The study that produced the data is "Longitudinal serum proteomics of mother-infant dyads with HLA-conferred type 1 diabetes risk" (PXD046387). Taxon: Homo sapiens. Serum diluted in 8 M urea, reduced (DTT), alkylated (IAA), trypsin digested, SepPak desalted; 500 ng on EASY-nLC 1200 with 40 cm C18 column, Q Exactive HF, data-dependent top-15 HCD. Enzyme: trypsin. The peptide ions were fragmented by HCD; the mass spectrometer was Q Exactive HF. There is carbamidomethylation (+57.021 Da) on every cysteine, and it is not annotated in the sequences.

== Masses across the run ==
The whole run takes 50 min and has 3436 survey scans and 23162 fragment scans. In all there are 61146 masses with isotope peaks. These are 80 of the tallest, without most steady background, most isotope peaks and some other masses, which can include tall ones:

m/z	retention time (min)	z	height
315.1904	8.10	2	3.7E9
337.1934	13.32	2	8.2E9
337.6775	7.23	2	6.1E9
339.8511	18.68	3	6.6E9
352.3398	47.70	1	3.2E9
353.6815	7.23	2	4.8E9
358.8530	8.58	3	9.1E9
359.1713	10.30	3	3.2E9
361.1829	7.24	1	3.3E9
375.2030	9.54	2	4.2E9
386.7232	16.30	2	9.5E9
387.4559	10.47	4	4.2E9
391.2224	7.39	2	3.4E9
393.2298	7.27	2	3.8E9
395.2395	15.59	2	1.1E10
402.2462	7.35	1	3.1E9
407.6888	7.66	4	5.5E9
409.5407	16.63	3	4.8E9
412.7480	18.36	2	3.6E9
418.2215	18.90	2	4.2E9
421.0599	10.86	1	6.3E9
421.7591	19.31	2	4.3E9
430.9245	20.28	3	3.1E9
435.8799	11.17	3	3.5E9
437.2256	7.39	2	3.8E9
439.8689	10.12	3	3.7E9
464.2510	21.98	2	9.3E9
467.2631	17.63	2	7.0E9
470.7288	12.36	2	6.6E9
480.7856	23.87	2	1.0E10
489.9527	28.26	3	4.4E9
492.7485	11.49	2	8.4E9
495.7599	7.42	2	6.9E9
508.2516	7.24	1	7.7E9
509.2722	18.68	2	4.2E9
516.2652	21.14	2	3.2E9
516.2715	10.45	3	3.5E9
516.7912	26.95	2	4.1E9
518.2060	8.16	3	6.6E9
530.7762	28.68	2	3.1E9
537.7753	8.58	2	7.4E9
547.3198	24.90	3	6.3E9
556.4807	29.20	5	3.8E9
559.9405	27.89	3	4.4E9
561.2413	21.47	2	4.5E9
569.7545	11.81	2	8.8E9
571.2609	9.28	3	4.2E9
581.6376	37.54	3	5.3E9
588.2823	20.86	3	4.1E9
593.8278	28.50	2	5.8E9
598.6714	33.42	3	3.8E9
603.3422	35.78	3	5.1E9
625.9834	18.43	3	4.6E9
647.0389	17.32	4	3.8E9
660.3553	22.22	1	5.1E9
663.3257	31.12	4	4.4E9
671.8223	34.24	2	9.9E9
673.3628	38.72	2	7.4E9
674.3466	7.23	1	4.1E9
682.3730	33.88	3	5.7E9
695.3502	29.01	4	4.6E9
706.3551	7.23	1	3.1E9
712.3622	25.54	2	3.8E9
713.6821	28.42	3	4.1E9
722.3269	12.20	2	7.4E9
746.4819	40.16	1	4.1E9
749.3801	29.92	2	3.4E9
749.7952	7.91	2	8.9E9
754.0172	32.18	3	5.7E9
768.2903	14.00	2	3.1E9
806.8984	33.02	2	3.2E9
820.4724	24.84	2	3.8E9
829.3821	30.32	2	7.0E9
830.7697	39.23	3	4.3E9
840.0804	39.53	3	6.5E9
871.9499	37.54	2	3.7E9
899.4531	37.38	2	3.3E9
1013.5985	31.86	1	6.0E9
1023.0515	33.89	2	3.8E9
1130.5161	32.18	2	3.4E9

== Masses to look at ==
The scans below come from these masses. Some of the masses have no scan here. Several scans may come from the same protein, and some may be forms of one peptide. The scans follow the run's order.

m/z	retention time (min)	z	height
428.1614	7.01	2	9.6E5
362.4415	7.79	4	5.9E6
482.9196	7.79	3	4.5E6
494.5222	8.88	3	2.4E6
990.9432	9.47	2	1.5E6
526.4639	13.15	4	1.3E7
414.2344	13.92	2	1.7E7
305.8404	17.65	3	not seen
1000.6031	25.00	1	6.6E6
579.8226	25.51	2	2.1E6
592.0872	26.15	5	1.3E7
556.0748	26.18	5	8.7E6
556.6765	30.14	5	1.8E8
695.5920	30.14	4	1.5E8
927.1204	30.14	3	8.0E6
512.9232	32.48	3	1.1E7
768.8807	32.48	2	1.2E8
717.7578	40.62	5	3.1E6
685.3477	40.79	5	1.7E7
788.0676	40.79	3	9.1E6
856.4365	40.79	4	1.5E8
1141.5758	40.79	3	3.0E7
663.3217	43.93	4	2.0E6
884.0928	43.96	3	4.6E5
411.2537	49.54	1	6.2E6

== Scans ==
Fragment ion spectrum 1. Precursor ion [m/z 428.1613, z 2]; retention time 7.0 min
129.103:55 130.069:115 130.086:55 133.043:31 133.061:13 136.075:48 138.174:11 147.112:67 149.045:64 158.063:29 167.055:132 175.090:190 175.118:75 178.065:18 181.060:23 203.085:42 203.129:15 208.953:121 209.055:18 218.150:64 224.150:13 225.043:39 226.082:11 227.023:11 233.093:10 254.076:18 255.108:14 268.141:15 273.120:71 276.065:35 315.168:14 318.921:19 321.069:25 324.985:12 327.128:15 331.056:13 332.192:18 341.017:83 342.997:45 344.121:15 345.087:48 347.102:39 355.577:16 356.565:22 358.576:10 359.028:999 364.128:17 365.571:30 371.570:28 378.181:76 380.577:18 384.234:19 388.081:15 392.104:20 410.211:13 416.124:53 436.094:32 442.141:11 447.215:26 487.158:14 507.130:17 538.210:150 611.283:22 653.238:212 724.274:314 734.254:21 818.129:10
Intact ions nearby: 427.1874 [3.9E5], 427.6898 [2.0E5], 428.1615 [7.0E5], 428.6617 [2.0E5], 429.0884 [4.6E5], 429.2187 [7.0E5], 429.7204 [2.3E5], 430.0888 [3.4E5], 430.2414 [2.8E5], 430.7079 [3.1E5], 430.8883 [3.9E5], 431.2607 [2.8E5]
Annotated peaks: 147.11 [y1], 218.15 [y2], 378.18 [y3], 538.21 [y4], 653.24 [y5], 724.27 [y6], 203.09 [b2], 129.10 [y1-H2O], 130.09 [y1-NH3], 175.09 [a2], 347.10 [internal ADC], 392.10 [internal CCA], 436.09 [internal DCC], 507.13 [internal ADCC], 133.04 [imm C(cam)]
Proposed sequence: MADCCAK
ID confidence: very high, 99%
Runners-up: none in contention
From: Albumin (ALB, P02768)

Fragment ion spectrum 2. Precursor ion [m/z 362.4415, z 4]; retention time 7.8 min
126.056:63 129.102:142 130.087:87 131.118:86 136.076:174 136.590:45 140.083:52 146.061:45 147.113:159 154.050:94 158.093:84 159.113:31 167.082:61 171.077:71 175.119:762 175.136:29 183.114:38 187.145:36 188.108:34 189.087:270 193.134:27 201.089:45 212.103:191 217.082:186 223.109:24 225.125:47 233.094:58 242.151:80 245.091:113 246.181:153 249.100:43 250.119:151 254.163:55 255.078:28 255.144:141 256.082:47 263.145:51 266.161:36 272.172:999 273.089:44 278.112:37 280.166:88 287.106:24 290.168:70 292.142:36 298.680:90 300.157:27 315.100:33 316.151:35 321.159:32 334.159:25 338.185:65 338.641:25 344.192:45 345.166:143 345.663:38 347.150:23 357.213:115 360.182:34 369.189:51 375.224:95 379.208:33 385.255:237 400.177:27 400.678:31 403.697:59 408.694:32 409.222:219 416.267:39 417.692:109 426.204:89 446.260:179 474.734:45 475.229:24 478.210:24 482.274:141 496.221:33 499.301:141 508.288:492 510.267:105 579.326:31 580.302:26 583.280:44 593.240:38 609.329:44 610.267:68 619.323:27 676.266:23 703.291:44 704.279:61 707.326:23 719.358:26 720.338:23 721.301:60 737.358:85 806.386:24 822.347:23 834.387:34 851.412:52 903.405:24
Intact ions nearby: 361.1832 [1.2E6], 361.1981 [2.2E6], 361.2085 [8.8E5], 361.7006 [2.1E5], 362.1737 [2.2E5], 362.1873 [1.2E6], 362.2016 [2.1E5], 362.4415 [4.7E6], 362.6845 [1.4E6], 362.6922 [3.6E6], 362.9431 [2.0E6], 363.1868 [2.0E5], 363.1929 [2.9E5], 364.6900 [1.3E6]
Annotated peaks: 175.12 [y1], 272.17 [y2], 136.59 [y2^2+], 385.26 [y3], 193.13 [y3^2+], 499.30 [y4], 298.68 [y5^2+], 242.15 [b2], 379.21 [b3], 737.36 [b6], 369.19 [b6^2+], 851.41 [b7], 426.20 [b7^2+], 474.73 [b8^2+], 158.09 [y1-NH3], 254.16 [y2-H2O], 255.14 [y2-NH3], 482.27 [y4-NH3], 579.33 [y5-NH3], 290.17 [y5-NH3^2+], 225.13 [b2-NH3], 719.36 [b6-H2O], 720.34 [b6-NH3], 360.18 [b6-H2O^2+], 834.39 [b7-NH3], 417.69 [b7-NH3^2+]
Proposed sequence: LQHKDDNPNLPR
ID confidence: very high, 99%
Runners-up: none in contention
From: Albumin (ALB, P02768)

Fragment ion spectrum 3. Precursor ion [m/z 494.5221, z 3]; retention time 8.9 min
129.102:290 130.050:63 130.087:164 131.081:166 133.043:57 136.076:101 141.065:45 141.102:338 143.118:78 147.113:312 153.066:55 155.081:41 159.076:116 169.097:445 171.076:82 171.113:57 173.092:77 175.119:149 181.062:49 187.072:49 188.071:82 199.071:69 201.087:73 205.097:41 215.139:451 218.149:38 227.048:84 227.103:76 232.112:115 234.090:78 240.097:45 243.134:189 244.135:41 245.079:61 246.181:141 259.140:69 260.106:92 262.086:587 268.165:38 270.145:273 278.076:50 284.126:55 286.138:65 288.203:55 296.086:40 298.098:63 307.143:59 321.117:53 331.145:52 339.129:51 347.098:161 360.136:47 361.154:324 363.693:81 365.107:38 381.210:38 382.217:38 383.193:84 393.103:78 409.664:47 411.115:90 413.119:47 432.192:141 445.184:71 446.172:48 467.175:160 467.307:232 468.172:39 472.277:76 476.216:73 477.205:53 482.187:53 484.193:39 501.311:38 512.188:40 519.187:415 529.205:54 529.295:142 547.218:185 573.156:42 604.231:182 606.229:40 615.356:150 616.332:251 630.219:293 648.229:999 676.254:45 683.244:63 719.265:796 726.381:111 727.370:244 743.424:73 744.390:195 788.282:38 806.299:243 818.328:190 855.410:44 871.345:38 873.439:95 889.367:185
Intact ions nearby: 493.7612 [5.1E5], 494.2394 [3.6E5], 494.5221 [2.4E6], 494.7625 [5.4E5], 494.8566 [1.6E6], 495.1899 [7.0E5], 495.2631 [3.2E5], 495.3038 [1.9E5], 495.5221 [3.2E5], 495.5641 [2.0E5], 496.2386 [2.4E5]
Annotated peaks: 147.11 [y1], 519.19 [y4], 648.23 [y5], 719.27 [y6], 360.14 [y6^2+], 806.30 [y7], 468.17 [y8^2+], 262.09 [b2], 361.15 [b3], 432.19 [b4], 547.22 [b5], 676.25 [b6], 129.10 [y1-H2O], 130.09 [y1-NH3], 630.22 [y5-H2O], 788.28 [y7-H2O], 529.21 [b5-H2O], 234.09 [a2], 286.14 [internal VAD], 331.15 [internal CVA], 446.17 [internal CVAD], 133.04 [imm C(cam)]
Proposed sequence: TCVADESAEN(-nh3)CDK
ID confidence: moderate, 70%
Runners-up: none in contention
From: Albumin (ALB, P02768), if the peptide is right

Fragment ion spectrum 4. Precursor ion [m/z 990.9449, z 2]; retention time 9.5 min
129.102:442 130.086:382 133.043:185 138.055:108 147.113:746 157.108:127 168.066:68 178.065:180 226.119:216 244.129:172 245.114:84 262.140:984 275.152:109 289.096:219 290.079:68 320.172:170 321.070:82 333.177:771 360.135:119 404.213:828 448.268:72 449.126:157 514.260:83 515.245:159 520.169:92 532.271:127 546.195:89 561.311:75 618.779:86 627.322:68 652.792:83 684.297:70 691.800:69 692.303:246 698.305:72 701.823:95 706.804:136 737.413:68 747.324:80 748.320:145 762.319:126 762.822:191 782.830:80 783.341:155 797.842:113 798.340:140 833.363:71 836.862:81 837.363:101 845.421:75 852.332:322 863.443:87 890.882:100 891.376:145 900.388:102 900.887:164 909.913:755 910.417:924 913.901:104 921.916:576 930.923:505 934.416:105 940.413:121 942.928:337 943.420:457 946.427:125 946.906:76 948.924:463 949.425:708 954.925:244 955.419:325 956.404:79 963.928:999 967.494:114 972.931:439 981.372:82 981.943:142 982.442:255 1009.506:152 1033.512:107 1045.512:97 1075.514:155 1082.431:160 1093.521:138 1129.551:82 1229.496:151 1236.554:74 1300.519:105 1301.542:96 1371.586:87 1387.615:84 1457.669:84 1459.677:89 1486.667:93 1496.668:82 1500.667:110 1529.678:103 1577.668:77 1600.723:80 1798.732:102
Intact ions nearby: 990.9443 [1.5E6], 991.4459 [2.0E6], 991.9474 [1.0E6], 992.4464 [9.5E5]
Annotated peaks: 147.11 [y1], 262.14 [y2], 333.18 [y3], 404.21 [y4], 532.27 [y5], 692.30 [y6], 852.33 [y7], 981.37 [y8], 1082.43 [y9], 1229.50 [y10], 1300.52 [y11], 1371.59 [y12], 320.17 [b2], 1129.55 [b8], 1577.67 [b11], 129.10 [y1-H2O], 130.09 [y1-NH3], 244.13 [y2-H2O], 245.11 [y2-NH3], 514.26 [y5-H2O], 515.25 [y5-NH3], 981.94 [prec-H2O^2+], 982.44 [prec-NH3^2+], 360.14 [internal CQA], 449.13 [internal CCQ], 133.04 [imm C(cam)]
Proposed sequence: RYK(hex)AAFTECCQAADK
ID confidence: moderate, 70%
Runners-up: none in contention
From: Albumin (ALB, P02768), if the peptide is right

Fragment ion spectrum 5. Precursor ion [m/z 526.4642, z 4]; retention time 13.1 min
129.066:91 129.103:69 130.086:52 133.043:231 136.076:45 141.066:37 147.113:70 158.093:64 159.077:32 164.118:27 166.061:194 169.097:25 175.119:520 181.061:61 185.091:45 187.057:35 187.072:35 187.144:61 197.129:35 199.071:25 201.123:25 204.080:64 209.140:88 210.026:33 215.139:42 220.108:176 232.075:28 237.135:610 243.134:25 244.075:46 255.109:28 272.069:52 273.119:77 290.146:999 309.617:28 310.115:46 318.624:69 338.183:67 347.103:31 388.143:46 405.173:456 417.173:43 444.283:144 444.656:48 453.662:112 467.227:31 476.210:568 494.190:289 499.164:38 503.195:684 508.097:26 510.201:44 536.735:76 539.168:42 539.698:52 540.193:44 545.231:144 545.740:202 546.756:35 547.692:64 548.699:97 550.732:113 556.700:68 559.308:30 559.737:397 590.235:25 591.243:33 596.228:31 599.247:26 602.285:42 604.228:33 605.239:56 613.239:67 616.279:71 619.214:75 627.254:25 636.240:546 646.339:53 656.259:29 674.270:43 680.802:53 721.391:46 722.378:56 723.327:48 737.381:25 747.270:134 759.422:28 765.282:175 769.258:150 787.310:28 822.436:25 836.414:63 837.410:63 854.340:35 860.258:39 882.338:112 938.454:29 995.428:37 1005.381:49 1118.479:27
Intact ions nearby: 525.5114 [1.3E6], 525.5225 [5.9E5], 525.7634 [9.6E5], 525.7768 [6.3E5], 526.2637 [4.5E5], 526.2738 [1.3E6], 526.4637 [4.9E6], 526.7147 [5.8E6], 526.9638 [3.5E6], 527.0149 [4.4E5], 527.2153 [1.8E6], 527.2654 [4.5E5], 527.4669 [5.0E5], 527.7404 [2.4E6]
Annotated peaks: 175.12 [y1], 290.15 [y2], 405.17 [y3], 476.21 [y4], 636.24 [y5], 318.62 [y5^2+], 765.28 [y6], 237.14 [b2], 338.18 [b3], 467.23 [b4], 627.25 [b5], 556.70 [b9^2+], 613.24 [b10^2+], 605.24 [b15^3+], 158.09 [y1-NH3], 273.12 [y2-NH3], 388.14 [y3-NH3], 619.21 [y5-NH3], 309.62 [y5-H2O^2+], 747.27 [y6-H2O], 545.23 [y9-NH3^2+], 547.69 [b9-H2O^2+], 209.14 [a2], 159.08 [internal AD-CO], 187.07 [internal AD], 204.08 [internal CA-CO], 215.14 [internal LE-CO], 232.08 [internal CA], 243.13 [internal LE], 347.10 [internal CAD], 133.04 [imm C(cam)]
Proposed sequence: VHTECCH(ox)GDLLECADDR
ID confidence: moderate, 70%
Runners-up: none in contention
From: Albumin (ALB, P02768), if the peptide is right

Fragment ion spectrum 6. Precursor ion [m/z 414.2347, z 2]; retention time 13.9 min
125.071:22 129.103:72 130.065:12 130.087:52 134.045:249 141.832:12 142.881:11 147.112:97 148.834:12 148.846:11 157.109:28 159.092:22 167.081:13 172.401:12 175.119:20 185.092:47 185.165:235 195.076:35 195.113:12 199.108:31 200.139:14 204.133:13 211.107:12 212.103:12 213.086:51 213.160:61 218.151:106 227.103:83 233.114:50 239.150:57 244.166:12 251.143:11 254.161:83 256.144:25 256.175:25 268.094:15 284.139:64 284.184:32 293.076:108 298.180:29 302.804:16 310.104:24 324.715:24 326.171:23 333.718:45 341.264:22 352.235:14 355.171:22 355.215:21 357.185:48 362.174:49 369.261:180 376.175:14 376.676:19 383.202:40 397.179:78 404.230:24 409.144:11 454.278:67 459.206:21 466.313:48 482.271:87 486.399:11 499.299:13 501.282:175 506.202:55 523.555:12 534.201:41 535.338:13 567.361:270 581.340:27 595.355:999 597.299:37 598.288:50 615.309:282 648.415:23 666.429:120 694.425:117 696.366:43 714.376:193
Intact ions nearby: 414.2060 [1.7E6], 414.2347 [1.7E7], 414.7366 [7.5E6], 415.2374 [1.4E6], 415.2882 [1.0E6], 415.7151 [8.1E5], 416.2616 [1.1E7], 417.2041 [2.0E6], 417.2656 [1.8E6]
Annotated peaks: 134.05 [y1], 233.11 [y2], 459.21 [y4], 615.31 [y5], 714.38 [y6], 213.16 [b2], 369.26 [b3], 466.31 [b4], 595.36 [b5], 298.18 [b5^2+], 694.43 [b6], 597.30 [y5-H2O], 598.29 [y5-NH3], 696.37 [y6-H2O], 352.24 [b3-NH3], 185.17 [a2], 341.26 [a3], 567.36 [a5], 666.43 [a6], 199.11 [internal PE-CO], 227.10 [internal PE], 254.16 [internal RP], 256.18 [internal VR], 326.17 [internal PEV], 383.20 [internal RPE], 482.27 [internal VRPE]
Proposed sequence: LVRPEVD
ID confidence: very high, 99%
Runners-up: none in contention
From: Albumin (ALB, P02768)

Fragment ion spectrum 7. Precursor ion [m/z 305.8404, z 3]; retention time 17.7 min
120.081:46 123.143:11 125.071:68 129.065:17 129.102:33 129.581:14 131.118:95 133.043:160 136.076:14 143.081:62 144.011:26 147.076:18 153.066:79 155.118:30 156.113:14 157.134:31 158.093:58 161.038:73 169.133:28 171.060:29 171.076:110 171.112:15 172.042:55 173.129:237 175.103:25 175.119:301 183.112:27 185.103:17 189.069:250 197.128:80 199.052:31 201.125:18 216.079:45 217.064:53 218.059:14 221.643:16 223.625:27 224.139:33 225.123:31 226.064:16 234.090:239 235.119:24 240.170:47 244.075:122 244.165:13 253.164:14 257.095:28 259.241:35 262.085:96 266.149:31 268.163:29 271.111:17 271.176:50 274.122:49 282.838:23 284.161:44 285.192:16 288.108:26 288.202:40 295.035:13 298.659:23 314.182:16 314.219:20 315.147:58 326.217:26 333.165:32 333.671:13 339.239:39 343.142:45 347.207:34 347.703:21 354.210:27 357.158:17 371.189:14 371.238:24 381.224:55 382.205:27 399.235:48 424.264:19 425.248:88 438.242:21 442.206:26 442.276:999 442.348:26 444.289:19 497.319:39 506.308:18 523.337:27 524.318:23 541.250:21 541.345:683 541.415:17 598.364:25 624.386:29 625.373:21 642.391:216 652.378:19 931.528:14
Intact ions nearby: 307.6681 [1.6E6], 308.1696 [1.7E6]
Annotated peaks: 175.12 [y1], 288.20 [y2], 371.24 [y3], 442.28 [y4], 221.64 [y4^2+], 541.35 [y5], 271.18 [y5^2+], 642.39 [y6], 274.12 [b2], 158.09 [y1-NH3], 354.21 [y3-NH3], 424.26 [y4-H2O], 425.25 [y4-NH3], 523.34 [y5-H2O], 524.32 [y5-NH3], 624.39 [y6-H2O], 357.16 [b3-H2O], 169.13 [internal T(-h2o)L-CO], 171.11 [internal VA], 173.13 [internal TV-CO], 183.11 [internal TV-H2O], 197.13 [internal T(-h2o)L], 201.13 [internal TV], 234.09 [internal CT-CO], 244.08 [internal CT-H2O], 262.09 [internal CT], 268.16 [internal AT(-h2o)L], 133.04 [imm C(cam)]
Proposed sequence: LCTVAT(-h2o)LR
ID confidence: high, 90%
Runners-up: none in contention
From: Albumin (ALB, P02768)

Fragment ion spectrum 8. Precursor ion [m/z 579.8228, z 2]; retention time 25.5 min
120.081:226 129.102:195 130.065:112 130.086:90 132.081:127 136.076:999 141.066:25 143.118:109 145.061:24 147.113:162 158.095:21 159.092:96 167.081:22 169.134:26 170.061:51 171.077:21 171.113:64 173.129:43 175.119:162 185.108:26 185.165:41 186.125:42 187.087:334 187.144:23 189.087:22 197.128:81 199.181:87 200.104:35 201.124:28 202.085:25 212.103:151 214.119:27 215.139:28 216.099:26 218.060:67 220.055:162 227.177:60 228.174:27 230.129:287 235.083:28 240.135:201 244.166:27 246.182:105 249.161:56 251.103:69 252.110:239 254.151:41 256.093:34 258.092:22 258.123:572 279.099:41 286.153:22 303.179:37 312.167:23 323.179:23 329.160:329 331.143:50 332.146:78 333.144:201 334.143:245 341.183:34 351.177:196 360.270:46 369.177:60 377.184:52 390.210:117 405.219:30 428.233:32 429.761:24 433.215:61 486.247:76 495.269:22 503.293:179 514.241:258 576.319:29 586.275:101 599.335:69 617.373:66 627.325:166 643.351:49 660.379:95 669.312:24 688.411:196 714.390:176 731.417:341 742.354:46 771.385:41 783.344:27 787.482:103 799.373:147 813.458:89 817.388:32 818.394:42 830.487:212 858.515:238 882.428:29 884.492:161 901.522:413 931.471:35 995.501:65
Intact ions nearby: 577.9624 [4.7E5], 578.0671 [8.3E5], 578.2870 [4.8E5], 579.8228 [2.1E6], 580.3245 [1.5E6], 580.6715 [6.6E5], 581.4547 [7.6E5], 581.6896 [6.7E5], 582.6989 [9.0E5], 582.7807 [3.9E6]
Annotated peaks: 175.12 [y1], 303.18 [y2], 390.21 [y3], 503.29 [y4], 660.38 [y5], 731.42 [y6], 830.49 [y7], 901.52 [y8], 258.12 [b2], 329.16 [b3], 428.23 [b4], 158.10 [y1-NH3], 286.15 [y2-NH3], 643.35 [y5-NH3], 714.39 [y6-NH3], 813.46 [y7-NH3], 884.49 [y8-NH3], 230.13 [a2], 159.09 [imm W]
Proposed sequence: AWAVAR(cit)LSQR
ID confidence: high, 90%
Runners-up: none in contention
From: Albumin (ALB, P02768)

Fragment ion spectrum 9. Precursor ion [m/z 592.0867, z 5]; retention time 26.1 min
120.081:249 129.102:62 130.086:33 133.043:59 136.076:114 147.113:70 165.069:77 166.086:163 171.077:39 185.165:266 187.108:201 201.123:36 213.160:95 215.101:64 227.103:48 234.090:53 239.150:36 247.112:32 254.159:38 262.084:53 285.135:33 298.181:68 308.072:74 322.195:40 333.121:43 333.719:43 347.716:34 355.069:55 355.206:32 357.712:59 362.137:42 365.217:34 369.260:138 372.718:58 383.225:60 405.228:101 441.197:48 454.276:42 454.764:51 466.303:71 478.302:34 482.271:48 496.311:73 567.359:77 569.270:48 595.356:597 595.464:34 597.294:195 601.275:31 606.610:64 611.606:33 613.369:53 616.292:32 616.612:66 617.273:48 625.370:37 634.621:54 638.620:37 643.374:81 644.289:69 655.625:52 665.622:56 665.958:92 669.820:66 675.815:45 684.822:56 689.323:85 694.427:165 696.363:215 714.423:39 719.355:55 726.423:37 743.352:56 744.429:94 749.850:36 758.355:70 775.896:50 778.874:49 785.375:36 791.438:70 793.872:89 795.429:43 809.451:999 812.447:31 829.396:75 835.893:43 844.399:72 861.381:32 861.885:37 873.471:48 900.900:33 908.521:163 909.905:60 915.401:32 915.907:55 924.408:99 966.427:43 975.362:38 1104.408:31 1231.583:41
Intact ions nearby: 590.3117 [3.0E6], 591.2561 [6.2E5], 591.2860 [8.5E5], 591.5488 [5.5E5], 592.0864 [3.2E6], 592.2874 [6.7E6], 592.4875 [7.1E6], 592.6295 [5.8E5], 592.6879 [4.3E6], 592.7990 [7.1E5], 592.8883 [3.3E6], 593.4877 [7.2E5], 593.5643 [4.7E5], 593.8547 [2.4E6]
Annotated peaks: 147.11 [y1], 785.38 [y11^2+], 634.62 [y14^3+], 213.16 [b2], 369.26 [b3], 595.36 [b5], 298.18 [b5^2+], 694.43 [b6], 347.72 [b6^2+], 809.45 [b7], 405.23 [b7^2+], 908.52 [b8], 454.76 [b8^2+], 129.10 [y1-H2O], 130.09 [y1-NH3], 791.44 [b7-H2O], 185.17 [a2], 567.36 [a5], 333.12 [internal CTA], 362.14 [internal DVM(ox)], 441.20 [internal PEVD], 482.27 [internal VRPE], 120.08 [imm F], 133.04 [imm C(cam)]
Proposed sequence: LVRPEVDVM(ox)CTAFHDNEETFLK(hex)K
ID confidence: very low, 25%
Runners-up: none in contention
From: Albumin (ALB, P02768), if the peptide is right

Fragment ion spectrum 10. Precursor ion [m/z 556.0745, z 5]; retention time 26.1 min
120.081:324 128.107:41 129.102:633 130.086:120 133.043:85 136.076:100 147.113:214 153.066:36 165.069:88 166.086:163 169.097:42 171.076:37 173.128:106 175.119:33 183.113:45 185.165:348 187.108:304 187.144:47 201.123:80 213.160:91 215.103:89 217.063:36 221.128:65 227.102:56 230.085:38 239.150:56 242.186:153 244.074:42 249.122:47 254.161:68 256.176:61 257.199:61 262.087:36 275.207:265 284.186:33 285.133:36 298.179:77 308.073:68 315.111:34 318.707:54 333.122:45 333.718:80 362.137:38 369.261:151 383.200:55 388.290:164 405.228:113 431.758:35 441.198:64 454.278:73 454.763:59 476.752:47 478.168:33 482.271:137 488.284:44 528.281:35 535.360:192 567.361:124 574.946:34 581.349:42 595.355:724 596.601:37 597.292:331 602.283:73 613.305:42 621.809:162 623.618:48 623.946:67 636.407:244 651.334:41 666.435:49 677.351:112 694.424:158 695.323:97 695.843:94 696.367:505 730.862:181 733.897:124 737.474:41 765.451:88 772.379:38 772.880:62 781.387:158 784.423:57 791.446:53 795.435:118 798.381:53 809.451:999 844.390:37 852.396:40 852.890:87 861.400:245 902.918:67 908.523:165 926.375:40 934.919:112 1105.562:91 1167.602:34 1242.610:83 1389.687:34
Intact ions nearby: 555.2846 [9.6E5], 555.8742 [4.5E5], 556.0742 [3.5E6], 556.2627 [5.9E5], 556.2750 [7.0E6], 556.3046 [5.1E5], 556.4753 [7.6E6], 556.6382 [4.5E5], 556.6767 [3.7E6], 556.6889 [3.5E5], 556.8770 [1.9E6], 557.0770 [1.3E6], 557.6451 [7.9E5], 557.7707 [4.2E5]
Against scan 6, this peptide measures about 1948.88 Da heavier. Recurring here: scan 6's b2, b3, b5, b5^2+ and b6.
Annotated peaks: 147.11 [y1], 275.21 [y2], 388.29 [y3], 535.36 [y4], 636.41 [y5], 318.71 [y5^2+], 765.45 [y6], 1105.56 [y9], 1242.61 [y10], 621.81 [y10^2+], 1389.69 [y11], 730.86 [y12^2+], 781.39 [y13^2+], 861.40 [y14^2+], 934.92 [y15^2+], 623.62 [y15^3+], 213.16 [b2], 369.26 [b3], 595.36 [b5], 298.18 [b5^2+], 694.42 [b6], 809.45 [b7], 405.23 [b7^2+], 908.52 [b8], 454.76 [b8^2+], 528.28 [b9^2+], 129.10 [y1-H2O], 130.09 [y1-NH3], 257.20 [y2-H2O], 772.38 [y13-H2O^2+], 852.40 [y14-H2O^2+], 852.89 [y14-NH3^2+], 902.92 [y15-CH4SO^2+], 791.45 [b7-H2O], 185.17 [a2], 567.36 [a5], 187.11 [internal VD-CO], 215.10 [internal VD], 221.13 [internal TF-CO], 227.10 [internal PE], 242.19 [internal LK], 244.07 [internal CT-H2O], 249.12 [internal TF], 254.16 [internal RP], 256.18 [internal VR], 262.09 [internal CT], 285.13 [internal FH], 308.07 [internal M(ox)C], 315.11 [internal CTA-H2O], 333.12 [internal CTA], 362.14 [internal DVM(ox)], 441.20 [internal PEVD], 478.17 [internal HD(-h2o)NE], 482.27 [internal VRPE], 120.08 [imm F], 133.04 [imm C(cam)], 772.88 [y13-H2O^2+ isotope]
Proposed sequence: LVRPEVDVM(ox)CTAFHD(-h2o)NEETFLKK
ID confidence: low, 60%
Runners-up: LVRPEVDVM(ox)CTAFHDNE(-h2o)ETFLKK, very low, 30%
The peaks do not settle the modification site.
From: Albumin (ALB, P02768)

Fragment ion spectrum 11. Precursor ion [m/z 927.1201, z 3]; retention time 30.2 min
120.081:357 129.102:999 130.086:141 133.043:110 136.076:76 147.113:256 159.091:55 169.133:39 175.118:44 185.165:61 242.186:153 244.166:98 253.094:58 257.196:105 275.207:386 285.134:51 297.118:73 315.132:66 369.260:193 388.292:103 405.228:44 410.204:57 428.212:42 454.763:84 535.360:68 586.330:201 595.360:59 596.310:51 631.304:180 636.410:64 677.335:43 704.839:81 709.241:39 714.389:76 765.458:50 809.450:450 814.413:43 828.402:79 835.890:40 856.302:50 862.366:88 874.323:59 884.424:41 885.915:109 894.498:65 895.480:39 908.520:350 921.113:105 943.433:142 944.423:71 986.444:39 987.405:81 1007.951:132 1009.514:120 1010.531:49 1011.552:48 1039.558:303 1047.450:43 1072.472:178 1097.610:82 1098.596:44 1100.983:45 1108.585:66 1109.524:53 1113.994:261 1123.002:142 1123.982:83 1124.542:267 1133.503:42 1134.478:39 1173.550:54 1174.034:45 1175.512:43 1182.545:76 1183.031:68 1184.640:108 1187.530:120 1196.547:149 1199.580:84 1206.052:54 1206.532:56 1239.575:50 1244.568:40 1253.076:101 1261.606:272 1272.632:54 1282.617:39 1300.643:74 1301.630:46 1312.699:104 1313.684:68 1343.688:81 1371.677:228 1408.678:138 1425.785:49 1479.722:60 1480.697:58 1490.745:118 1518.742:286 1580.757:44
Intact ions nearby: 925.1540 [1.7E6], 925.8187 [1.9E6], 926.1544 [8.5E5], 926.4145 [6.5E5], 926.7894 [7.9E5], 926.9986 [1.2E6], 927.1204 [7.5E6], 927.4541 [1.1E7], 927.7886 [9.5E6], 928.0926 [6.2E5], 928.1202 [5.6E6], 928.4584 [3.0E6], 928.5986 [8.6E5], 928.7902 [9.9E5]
Annotated peaks: 147.11 [y1], 275.21 [y2], 388.29 [y3], 535.36 [y4], 636.41 [y5], 765.46 [y6], 894.50 [y7], 1009.51 [y8], 1124.54 [y9], 1261.61 [y10], 631.30 [y10^2+], 1408.68 [y11], 704.84 [y11^2+], 1479.72 [y12], 1580.76 [y13], 1206.05 [y20^2+], 369.26 [b3], 595.36 [b5], 809.45 [b7], 405.23 [b7^2+], 908.52 [b8], 454.76 [b8^2+], 1039.56 [b9], 1199.58 [b10], 1300.64 [b11], 1371.68 [b12], 1518.74 [b13], 828.40 [b14^2+], 885.92 [b15^2+], 943.43 [b16^2+], 1007.95 [b17^2+], 1072.47 [b18^2+], 1123.00 [b19^2+], 1196.55 [b20^2+], 1253.08 [b21^2+], 129.10 [y1-H2O], 130.09 [y1-NH3], 257.20 [y2-H2O], 1244.57 [y10-NH3], 1282.62 [b11-H2O], 677.34 [b12-H2O^2+], 1113.99 [b19-H2O^2+], 1187.53 [b20-H2O^2+], 185.17 [a2], 1343.69 [a12], 1490.75 [a13], 921.11 [prec-H2O^3+], 242.19 [internal LK], 253.09 [internal HD], 285.13 [internal FH], 120.08 [imm F], 133.04 [imm C(cam)]
Proposed sequence: LVRPEVDVMCTAFHDN(deam)EETFLKK
ID confidence: very high, 99%
Runners-up: none in contention
From: Albumin (ALB, P02768)

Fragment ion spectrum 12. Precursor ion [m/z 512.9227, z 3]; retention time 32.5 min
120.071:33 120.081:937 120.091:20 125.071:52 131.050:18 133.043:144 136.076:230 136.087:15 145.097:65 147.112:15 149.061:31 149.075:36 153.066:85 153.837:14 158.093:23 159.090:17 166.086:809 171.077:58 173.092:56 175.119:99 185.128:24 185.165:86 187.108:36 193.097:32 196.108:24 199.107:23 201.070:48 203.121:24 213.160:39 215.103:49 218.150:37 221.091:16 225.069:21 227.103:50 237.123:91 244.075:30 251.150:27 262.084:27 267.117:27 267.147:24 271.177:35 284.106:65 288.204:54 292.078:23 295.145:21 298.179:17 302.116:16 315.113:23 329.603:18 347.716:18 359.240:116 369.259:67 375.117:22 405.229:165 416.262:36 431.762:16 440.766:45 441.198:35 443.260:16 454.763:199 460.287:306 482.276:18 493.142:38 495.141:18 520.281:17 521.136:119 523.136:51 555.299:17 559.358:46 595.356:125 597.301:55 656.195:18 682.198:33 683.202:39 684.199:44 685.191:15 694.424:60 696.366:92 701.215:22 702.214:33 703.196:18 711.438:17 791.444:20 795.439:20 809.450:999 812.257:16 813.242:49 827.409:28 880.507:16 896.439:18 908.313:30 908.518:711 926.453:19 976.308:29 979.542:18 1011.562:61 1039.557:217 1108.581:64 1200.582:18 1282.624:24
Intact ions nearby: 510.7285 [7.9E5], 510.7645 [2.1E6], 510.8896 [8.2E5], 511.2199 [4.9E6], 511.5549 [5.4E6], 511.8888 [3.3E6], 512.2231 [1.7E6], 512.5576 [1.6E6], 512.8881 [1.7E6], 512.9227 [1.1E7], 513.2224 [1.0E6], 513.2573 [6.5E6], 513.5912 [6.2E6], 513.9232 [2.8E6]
Compared with scan 6, the neutral mass is about 709.29 Da heavier. Shared peaks include that scan's b2, b3, b5, b5^2+ and b6.
Annotated peaks: 166.09 [y1], 237.12 [y2], 213.16 [b2], 369.26 [b3], 595.36 [b5], 298.18 [b5^2+], 694.42 [b6], 347.72 [b6^2+], 809.45 [b7], 405.23 [b7^2+], 908.52 [b8], 454.76 [b8^2+], 1039.56 [b9], 520.28 [b9^2+], 791.44 [b7-H2O], 1282.62 [b11-H2O], 185.17 [a2], 1011.56 [a9], 145.10 [internal TA-CO], 173.09 [internal TA], 187.11 [internal VD-CO], 199.11 [internal PE-CO], 215.10 [internal VD], 227.10 [internal PE], 244.08 [internal CT-H2O], 262.08 [internal CT], 292.08 [internal MC], 441.20 [internal PEVD], 120.08 [imm F], 133.04 [imm C(cam)]
Proposed sequence: LVRPEVDVMCTAF
ID confidence: very high, 99%
Runners-up: none in contention
From: Albumin (ALB, P02768)

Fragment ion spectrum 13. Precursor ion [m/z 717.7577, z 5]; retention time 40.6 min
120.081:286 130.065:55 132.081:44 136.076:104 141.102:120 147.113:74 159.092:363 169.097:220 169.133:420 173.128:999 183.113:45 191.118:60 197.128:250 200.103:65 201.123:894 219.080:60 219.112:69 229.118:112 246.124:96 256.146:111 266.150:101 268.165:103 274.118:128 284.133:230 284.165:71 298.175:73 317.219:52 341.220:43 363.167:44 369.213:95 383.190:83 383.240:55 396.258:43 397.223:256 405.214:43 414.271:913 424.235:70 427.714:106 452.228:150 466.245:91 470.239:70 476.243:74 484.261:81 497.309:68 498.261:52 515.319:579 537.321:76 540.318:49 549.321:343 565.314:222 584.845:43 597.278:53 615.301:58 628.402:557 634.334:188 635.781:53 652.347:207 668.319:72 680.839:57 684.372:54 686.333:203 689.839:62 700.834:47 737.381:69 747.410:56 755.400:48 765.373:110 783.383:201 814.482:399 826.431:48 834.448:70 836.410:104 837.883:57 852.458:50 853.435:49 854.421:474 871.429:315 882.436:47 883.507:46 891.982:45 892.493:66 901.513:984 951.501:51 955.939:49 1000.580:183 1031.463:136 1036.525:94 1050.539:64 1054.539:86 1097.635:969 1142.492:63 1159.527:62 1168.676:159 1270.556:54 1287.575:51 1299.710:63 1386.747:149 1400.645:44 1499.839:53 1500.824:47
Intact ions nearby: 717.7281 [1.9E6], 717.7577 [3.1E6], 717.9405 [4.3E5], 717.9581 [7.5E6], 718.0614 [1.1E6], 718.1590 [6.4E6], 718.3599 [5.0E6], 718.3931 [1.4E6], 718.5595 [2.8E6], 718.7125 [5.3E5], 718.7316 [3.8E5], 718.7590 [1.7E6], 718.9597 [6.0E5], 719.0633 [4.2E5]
Annotated peaks: 147.11 [y1], 383.24 [y3], 498.26 [y4], 871.43 [y7], 1031.46 [y8], 1159.53 [y9], 1287.58 [y10], 700.83 [y11^2+], 229.12 [b2], 689.84 [b11^2+], 1142.49 [y9-NH3], 1270.56 [y10-NH3], 635.78 [y10-NH3^2+], 837.88 [y13-NH3^2+], 680.84 [b11-H2O^2+], 737.38 [b12-H2O^2+], 201.12 [a2], 120.08 [imm F], 136.08 [imm Y]
Proposed sequence: DLGEENFK(hex)ALVLIAFAQYLQQCPFEDHVK
ID confidence: very low, 30%
Runners-up: none in contention
From: Albumin (ALB, P02768), if the peptide is right

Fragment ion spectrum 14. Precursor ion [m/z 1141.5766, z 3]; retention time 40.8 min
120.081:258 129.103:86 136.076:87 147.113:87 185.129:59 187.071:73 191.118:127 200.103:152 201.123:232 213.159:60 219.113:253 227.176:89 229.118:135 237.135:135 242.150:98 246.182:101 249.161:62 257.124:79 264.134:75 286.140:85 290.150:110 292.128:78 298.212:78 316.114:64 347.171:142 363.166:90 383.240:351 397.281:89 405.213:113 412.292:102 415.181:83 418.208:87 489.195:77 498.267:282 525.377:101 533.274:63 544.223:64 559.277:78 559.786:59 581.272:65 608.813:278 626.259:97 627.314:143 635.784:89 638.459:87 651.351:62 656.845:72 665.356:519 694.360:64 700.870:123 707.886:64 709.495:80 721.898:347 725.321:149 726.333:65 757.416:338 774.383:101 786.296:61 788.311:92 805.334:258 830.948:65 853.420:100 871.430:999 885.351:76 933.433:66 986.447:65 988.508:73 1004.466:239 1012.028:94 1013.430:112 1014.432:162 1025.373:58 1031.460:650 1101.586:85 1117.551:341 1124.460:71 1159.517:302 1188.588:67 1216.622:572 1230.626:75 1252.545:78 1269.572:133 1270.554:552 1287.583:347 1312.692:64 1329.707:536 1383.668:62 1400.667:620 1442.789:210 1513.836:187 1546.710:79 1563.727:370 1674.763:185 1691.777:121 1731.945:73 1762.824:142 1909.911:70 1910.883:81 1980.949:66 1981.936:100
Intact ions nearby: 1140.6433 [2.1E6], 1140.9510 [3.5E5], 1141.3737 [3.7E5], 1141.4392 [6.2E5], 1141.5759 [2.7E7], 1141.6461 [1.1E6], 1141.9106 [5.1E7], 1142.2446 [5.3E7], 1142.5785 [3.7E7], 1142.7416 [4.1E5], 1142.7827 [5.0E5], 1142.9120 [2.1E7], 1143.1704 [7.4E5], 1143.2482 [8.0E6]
Annotated peaks: 147.11 [y1], 246.18 [y2], 383.24 [y3], 498.27 [y4], 627.31 [y5], 774.38 [y6], 871.43 [y7], 1031.46 [y8], 1159.52 [y9], 1287.58 [y10], 1400.67 [y11], 1563.73 [y12], 1691.78 [y13], 1762.82 [y14], 229.12 [b2], 286.14 [b3], 415.18 [b4], 544.22 [b5], 805.33 [b7], 933.43 [b8], 1004.47 [b9], 1117.55 [b10], 559.28 [b10^2+], 1216.62 [b11], 608.81 [b11^2+], 1329.71 [b12], 665.36 [b12^2+], 1442.79 [b13], 721.90 [b13^2+], 1513.84 [b14], 757.42 [b14^2+], 830.95 [b15^2+], 1731.95 [b16], 1012.03 [b18^2+], 129.10 [y1-H2O], 853.42 [y7-H2O], 1014.43 [y8-NH3], 1269.57 [y10-H2O], 1270.55 [y10-NH3], 635.78 [y10-NH3^2+], 1546.71 [y12-NH3], 1674.76 [y13-NH3], 788.31 [b7-NH3], 986.45 [b9-H2O], 1312.69 [b12-NH3], 656.85 [b12-NH3^2+], 201.12 [a2], 185.13 [internal AL], 187.07 [internal GE], 191.12 [internal AF-CO], 200.10 [internal AQ], 213.16 [internal LV], 219.11 [internal AF], 227.18 [internal LI], 237.14 [internal HV], 242.15 [internal LQ], 257.12 [internal QQ], 264.13 [internal QY-CO], 290.15 [internal AFA], 292.13 [internal QY], 298.21 [internal LIA], 316.11 [internal GEE], 347.17 [internal FAQ], 363.17 [internal AQY], 397.28 [internal ALVL], 405.21 [internal QYL], 412.29 [internal KALV], 418.21 [internal AFAQ], 489.20 [internal PFED], 533.27 [internal QYLQ], 626.26 [internal PFEDH], 725.32 [internal PFEDHV], 120.08 [imm F], 136.08 [imm Y]
Proposed sequence: DLGEENFKALVLIAFAQYLQQCPFEDHVK
ID confidence: very high, 99%
Runners-up: none in contention
From: Albumin (ALB, P02768)

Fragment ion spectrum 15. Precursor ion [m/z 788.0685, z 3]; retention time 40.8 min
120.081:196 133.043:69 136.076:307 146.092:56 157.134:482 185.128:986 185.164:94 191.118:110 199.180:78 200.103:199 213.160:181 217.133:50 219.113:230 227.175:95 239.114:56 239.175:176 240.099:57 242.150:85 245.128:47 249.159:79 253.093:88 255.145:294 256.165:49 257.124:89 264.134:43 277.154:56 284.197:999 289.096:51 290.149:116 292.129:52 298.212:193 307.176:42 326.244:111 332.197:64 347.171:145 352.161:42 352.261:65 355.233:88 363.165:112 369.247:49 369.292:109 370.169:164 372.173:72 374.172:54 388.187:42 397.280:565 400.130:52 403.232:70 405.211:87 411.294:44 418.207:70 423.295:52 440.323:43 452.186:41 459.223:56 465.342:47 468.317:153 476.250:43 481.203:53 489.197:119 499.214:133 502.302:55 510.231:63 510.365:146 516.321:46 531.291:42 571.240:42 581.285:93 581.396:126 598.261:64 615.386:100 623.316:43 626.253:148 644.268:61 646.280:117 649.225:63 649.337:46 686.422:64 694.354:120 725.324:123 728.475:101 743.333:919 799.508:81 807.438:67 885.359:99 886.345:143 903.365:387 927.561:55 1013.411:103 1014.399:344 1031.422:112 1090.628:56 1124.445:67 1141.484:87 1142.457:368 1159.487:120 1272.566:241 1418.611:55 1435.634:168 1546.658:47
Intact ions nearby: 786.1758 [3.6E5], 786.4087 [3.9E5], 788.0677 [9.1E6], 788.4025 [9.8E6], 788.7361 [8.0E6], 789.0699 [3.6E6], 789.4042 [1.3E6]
Annotated peaks: 255.15 [y2], 370.17 [y3], 499.21 [y4], 646.28 [y5], 743.33 [y6], 372.17 [y6^2+], 903.37 [y7], 452.19 [y7^2+], 1031.42 [y8], 1159.49 [y9], 1272.57 [y10], 1435.63 [y11], 185.13 [b2], 284.20 [b3], 397.28 [b4], 510.37 [b5], 581.40 [b6], 728.48 [b7], 799.51 [b8], 927.56 [b9], 1090.63 [b10], 352.16 [y3-H2O], 481.20 [y4-H2O], 725.32 [y6-H2O], 363.17 [y6-H2O^2+], 885.36 [y7-H2O], 1013.41 [y8-H2O], 1014.40 [y8-NH3], 1141.48 [y9-H2O], 1142.46 [y9-NH3], 571.24 [y9-H2O^2+], 1418.61 [y11-NH3], 1546.66 [y12-NH3], 157.13 [a2], 185.16 [internal LV-CO], 191.12 [internal AF-CO], 199.18 [internal LI-CO], 200.10 [internal AQ], 213.16 [internal LV], 217.13 [internal PF-CO], 219.11 [internal AF], 227.18 [internal LI], 242.15 [internal LQ], 245.13 [internal PF], 249.16 [internal YL-CO], 253.09 [internal DH], 257.12 [internal QQ], 264.13 [internal QY-CO], 277.15 [internal YL], 289.10 [internal QC], 290.15 [internal AFA], 292.13 [internal QY], 298.21 [internal LIA], 326.24 [internal LVL], 332.20 [internal IAF], 347.17 [internal FAQ], 374.17 [internal PFE], 403.23 [internal IAFA], 405.21 [internal QYL], 418.21 [internal AFAQ], 476.25 [internal AQYL], 489.20 [internal PFED], 510.23 [internal FAQY], 626.25 [internal PFEDH], 120.08 [imm F], 133.04 [imm C(cam)], 136.08 [imm Y]
Proposed sequence: ALVLIAFAQYLQQCPFEDHV
ID confidence: very high, 99%
Runners-up: none in contention
From: Albumin (ALB, P02768)

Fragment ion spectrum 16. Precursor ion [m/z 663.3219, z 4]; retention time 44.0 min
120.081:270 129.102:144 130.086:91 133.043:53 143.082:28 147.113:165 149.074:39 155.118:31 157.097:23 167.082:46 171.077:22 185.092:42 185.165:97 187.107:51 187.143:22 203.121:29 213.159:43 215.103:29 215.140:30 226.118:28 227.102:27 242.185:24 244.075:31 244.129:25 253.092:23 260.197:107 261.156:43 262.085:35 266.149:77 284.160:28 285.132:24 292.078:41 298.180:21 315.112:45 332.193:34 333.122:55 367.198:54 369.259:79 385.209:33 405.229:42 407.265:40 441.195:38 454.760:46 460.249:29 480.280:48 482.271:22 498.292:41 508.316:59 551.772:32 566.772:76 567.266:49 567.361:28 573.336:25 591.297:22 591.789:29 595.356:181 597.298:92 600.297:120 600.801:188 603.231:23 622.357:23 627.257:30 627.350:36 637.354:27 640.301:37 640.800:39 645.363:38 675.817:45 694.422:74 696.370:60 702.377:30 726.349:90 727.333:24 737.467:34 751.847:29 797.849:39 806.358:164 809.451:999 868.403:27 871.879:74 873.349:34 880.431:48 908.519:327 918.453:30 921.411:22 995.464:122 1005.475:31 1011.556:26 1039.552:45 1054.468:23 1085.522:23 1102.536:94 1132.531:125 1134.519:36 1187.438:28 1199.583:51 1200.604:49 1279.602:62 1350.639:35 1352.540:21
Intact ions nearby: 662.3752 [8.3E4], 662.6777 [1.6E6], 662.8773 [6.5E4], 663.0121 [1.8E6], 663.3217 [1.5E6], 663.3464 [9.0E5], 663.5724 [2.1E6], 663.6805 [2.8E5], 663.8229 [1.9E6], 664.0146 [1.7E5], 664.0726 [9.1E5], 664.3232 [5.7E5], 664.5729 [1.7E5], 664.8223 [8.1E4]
Compared with scan 12, this peptide measures about 1113.51 Da heavier. Shared peaks include scan 12's b5, b5^2+, b6, b7, b7^2+, b8, b8^2+ and b9. Moved by the same mass: scan 12's y1 to 1279.60 (y10 here), y2 to 1350.64 (y11 here).
Annotated peaks: 147.11 [y1], 260.20 [y2], 407.27 [y3], 508.32 [y4], 637.35 [y5], 880.43 [y7], 995.46 [y8], 1132.53 [y9], 566.77 [y9^2+], 1279.60 [y10], 640.30 [y10^2+], 1350.64 [y11], 675.82 [y11^2+], 726.35 [y12^2+], 806.36 [y13^2+], 871.88 [y14^2+], 921.41 [y15^2+], 213.16 [b2], 369.26 [b3], 595.36 [b5], 298.18 [b5^2+], 694.42 [b6], 809.45 [b7], 405.23 [b7^2+], 908.52 [b8], 454.76 [b8^2+], 1039.55 [b9], 1199.58 [b10], 600.30 [b10^2+], 129.10 [y1-H2O], 130.09 [y1-NH3], 242.19 [y2-H2O], 797.85 [y13-NH3^2+], 591.30 [b10-H2O^2+], 591.79 [b10-NH3^2+], 185.17 [a2], 567.36 [a5], 187.11 [internal VD-CO], 215.10 [internal VD], 227.10 [internal PE], 244.08 [internal CT-H2O], 253.09 [internal HD], 262.09 [internal CT], 285.13 [internal FH], 292.08 [internal MC], 315.11 [internal CTA-H2O], 333.12 [internal CTA], 441.20 [internal PEVD], 482.27 [internal VRPE], 120.08 [imm F], 133.04 [imm C(cam)], 640.80 [y10^2+ isotope]
Proposed sequence: LVRPEVDVMCTAFHDNEETFLK
ID confidence: very high, 99%
Runners-up: none in contention
From: Albumin (ALB, P02768)
Likely also present: AAPSVTLFPPSSEELQANK, 3+, precursor 662.68. Ions: 143.08 [b2], 261.16 [y2], 332.19 [y3], 460.25 [y4], 573.34 [y5], 702.38 [y6], 918.45 [y8], 1102.54 [y10]

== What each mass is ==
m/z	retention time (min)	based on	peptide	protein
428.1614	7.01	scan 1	MADCCAK	ALB
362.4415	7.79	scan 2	LQHKDDNPNLPR	ALB
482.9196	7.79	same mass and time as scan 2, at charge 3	LQHKDDNPNLPR	ALB
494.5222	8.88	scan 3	TCVADESAEN(-nh3)CDK (uncertain)	ALB, if the peptide is right
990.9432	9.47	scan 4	RYK(hex)AAFTECCQAADK (uncertain)	ALB, if the peptide is right
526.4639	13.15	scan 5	VHTECCH(ox)GDLLECADDR (uncertain)	ALB, if the peptide is right
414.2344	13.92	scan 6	LVRPEVD	ALB
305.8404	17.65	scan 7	LCTVAT(-h2o)LR	ALB
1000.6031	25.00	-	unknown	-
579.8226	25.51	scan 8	AWAVAR(cit)LSQR	ALB
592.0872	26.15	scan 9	LVRPEVDVM(ox)CTAFHDNEETFLK(hex)K (only a guess)	ALB, if the peptide is right
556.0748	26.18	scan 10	LVRPEVDVM(ox)CTAFHD(-h2o)NEETFLKK (site uncertain)	ALB
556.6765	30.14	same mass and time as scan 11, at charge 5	LVRPEVDVMCTAFHDN(deam)EETFLKK	ALB
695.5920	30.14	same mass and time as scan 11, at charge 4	LVRPEVDVMCTAFHDN(deam)EETFLKK	ALB
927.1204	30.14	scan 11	LVRPEVDVMCTAFHDN(deam)EETFLKK	ALB
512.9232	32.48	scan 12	LVRPEVDVMCTAF	ALB
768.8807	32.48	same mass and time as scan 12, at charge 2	LVRPEVDVMCTAF	ALB
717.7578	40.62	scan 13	DLGEENFK(hex)ALVLIAFAQYLQQCPFEDHVK (only a guess)	ALB, if the peptide is right
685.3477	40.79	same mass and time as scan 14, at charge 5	DLGEENFKALVLIAFAQYLQQCPFEDHVK	ALB
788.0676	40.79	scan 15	ALVLIAFAQYLQQCPFEDHV	ALB
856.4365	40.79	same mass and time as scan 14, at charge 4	DLGEENFKALVLIAFAQYLQQCPFEDHVK	ALB
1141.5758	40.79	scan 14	DLGEENFKALVLIAFAQYLQQCPFEDHVK	ALB
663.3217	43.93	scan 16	LVRPEVDVMCTAFHDNEETFLK	ALB
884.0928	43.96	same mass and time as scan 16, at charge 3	LVRPEVDVMCTAFHDNEETFLK	ALB
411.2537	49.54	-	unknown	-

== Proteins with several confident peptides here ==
- Scans 1, 2, 6, 7, 8, 10, 11, 12, 14, 15 and 16: 10 peptides of Albumin (ALB, P02768). These scans cover residues 37-65, 98-105, 111-117, 127-161 and 237-246 of its 609 residues. Scans 3, 4, 5, 9 and 13 may belong here too.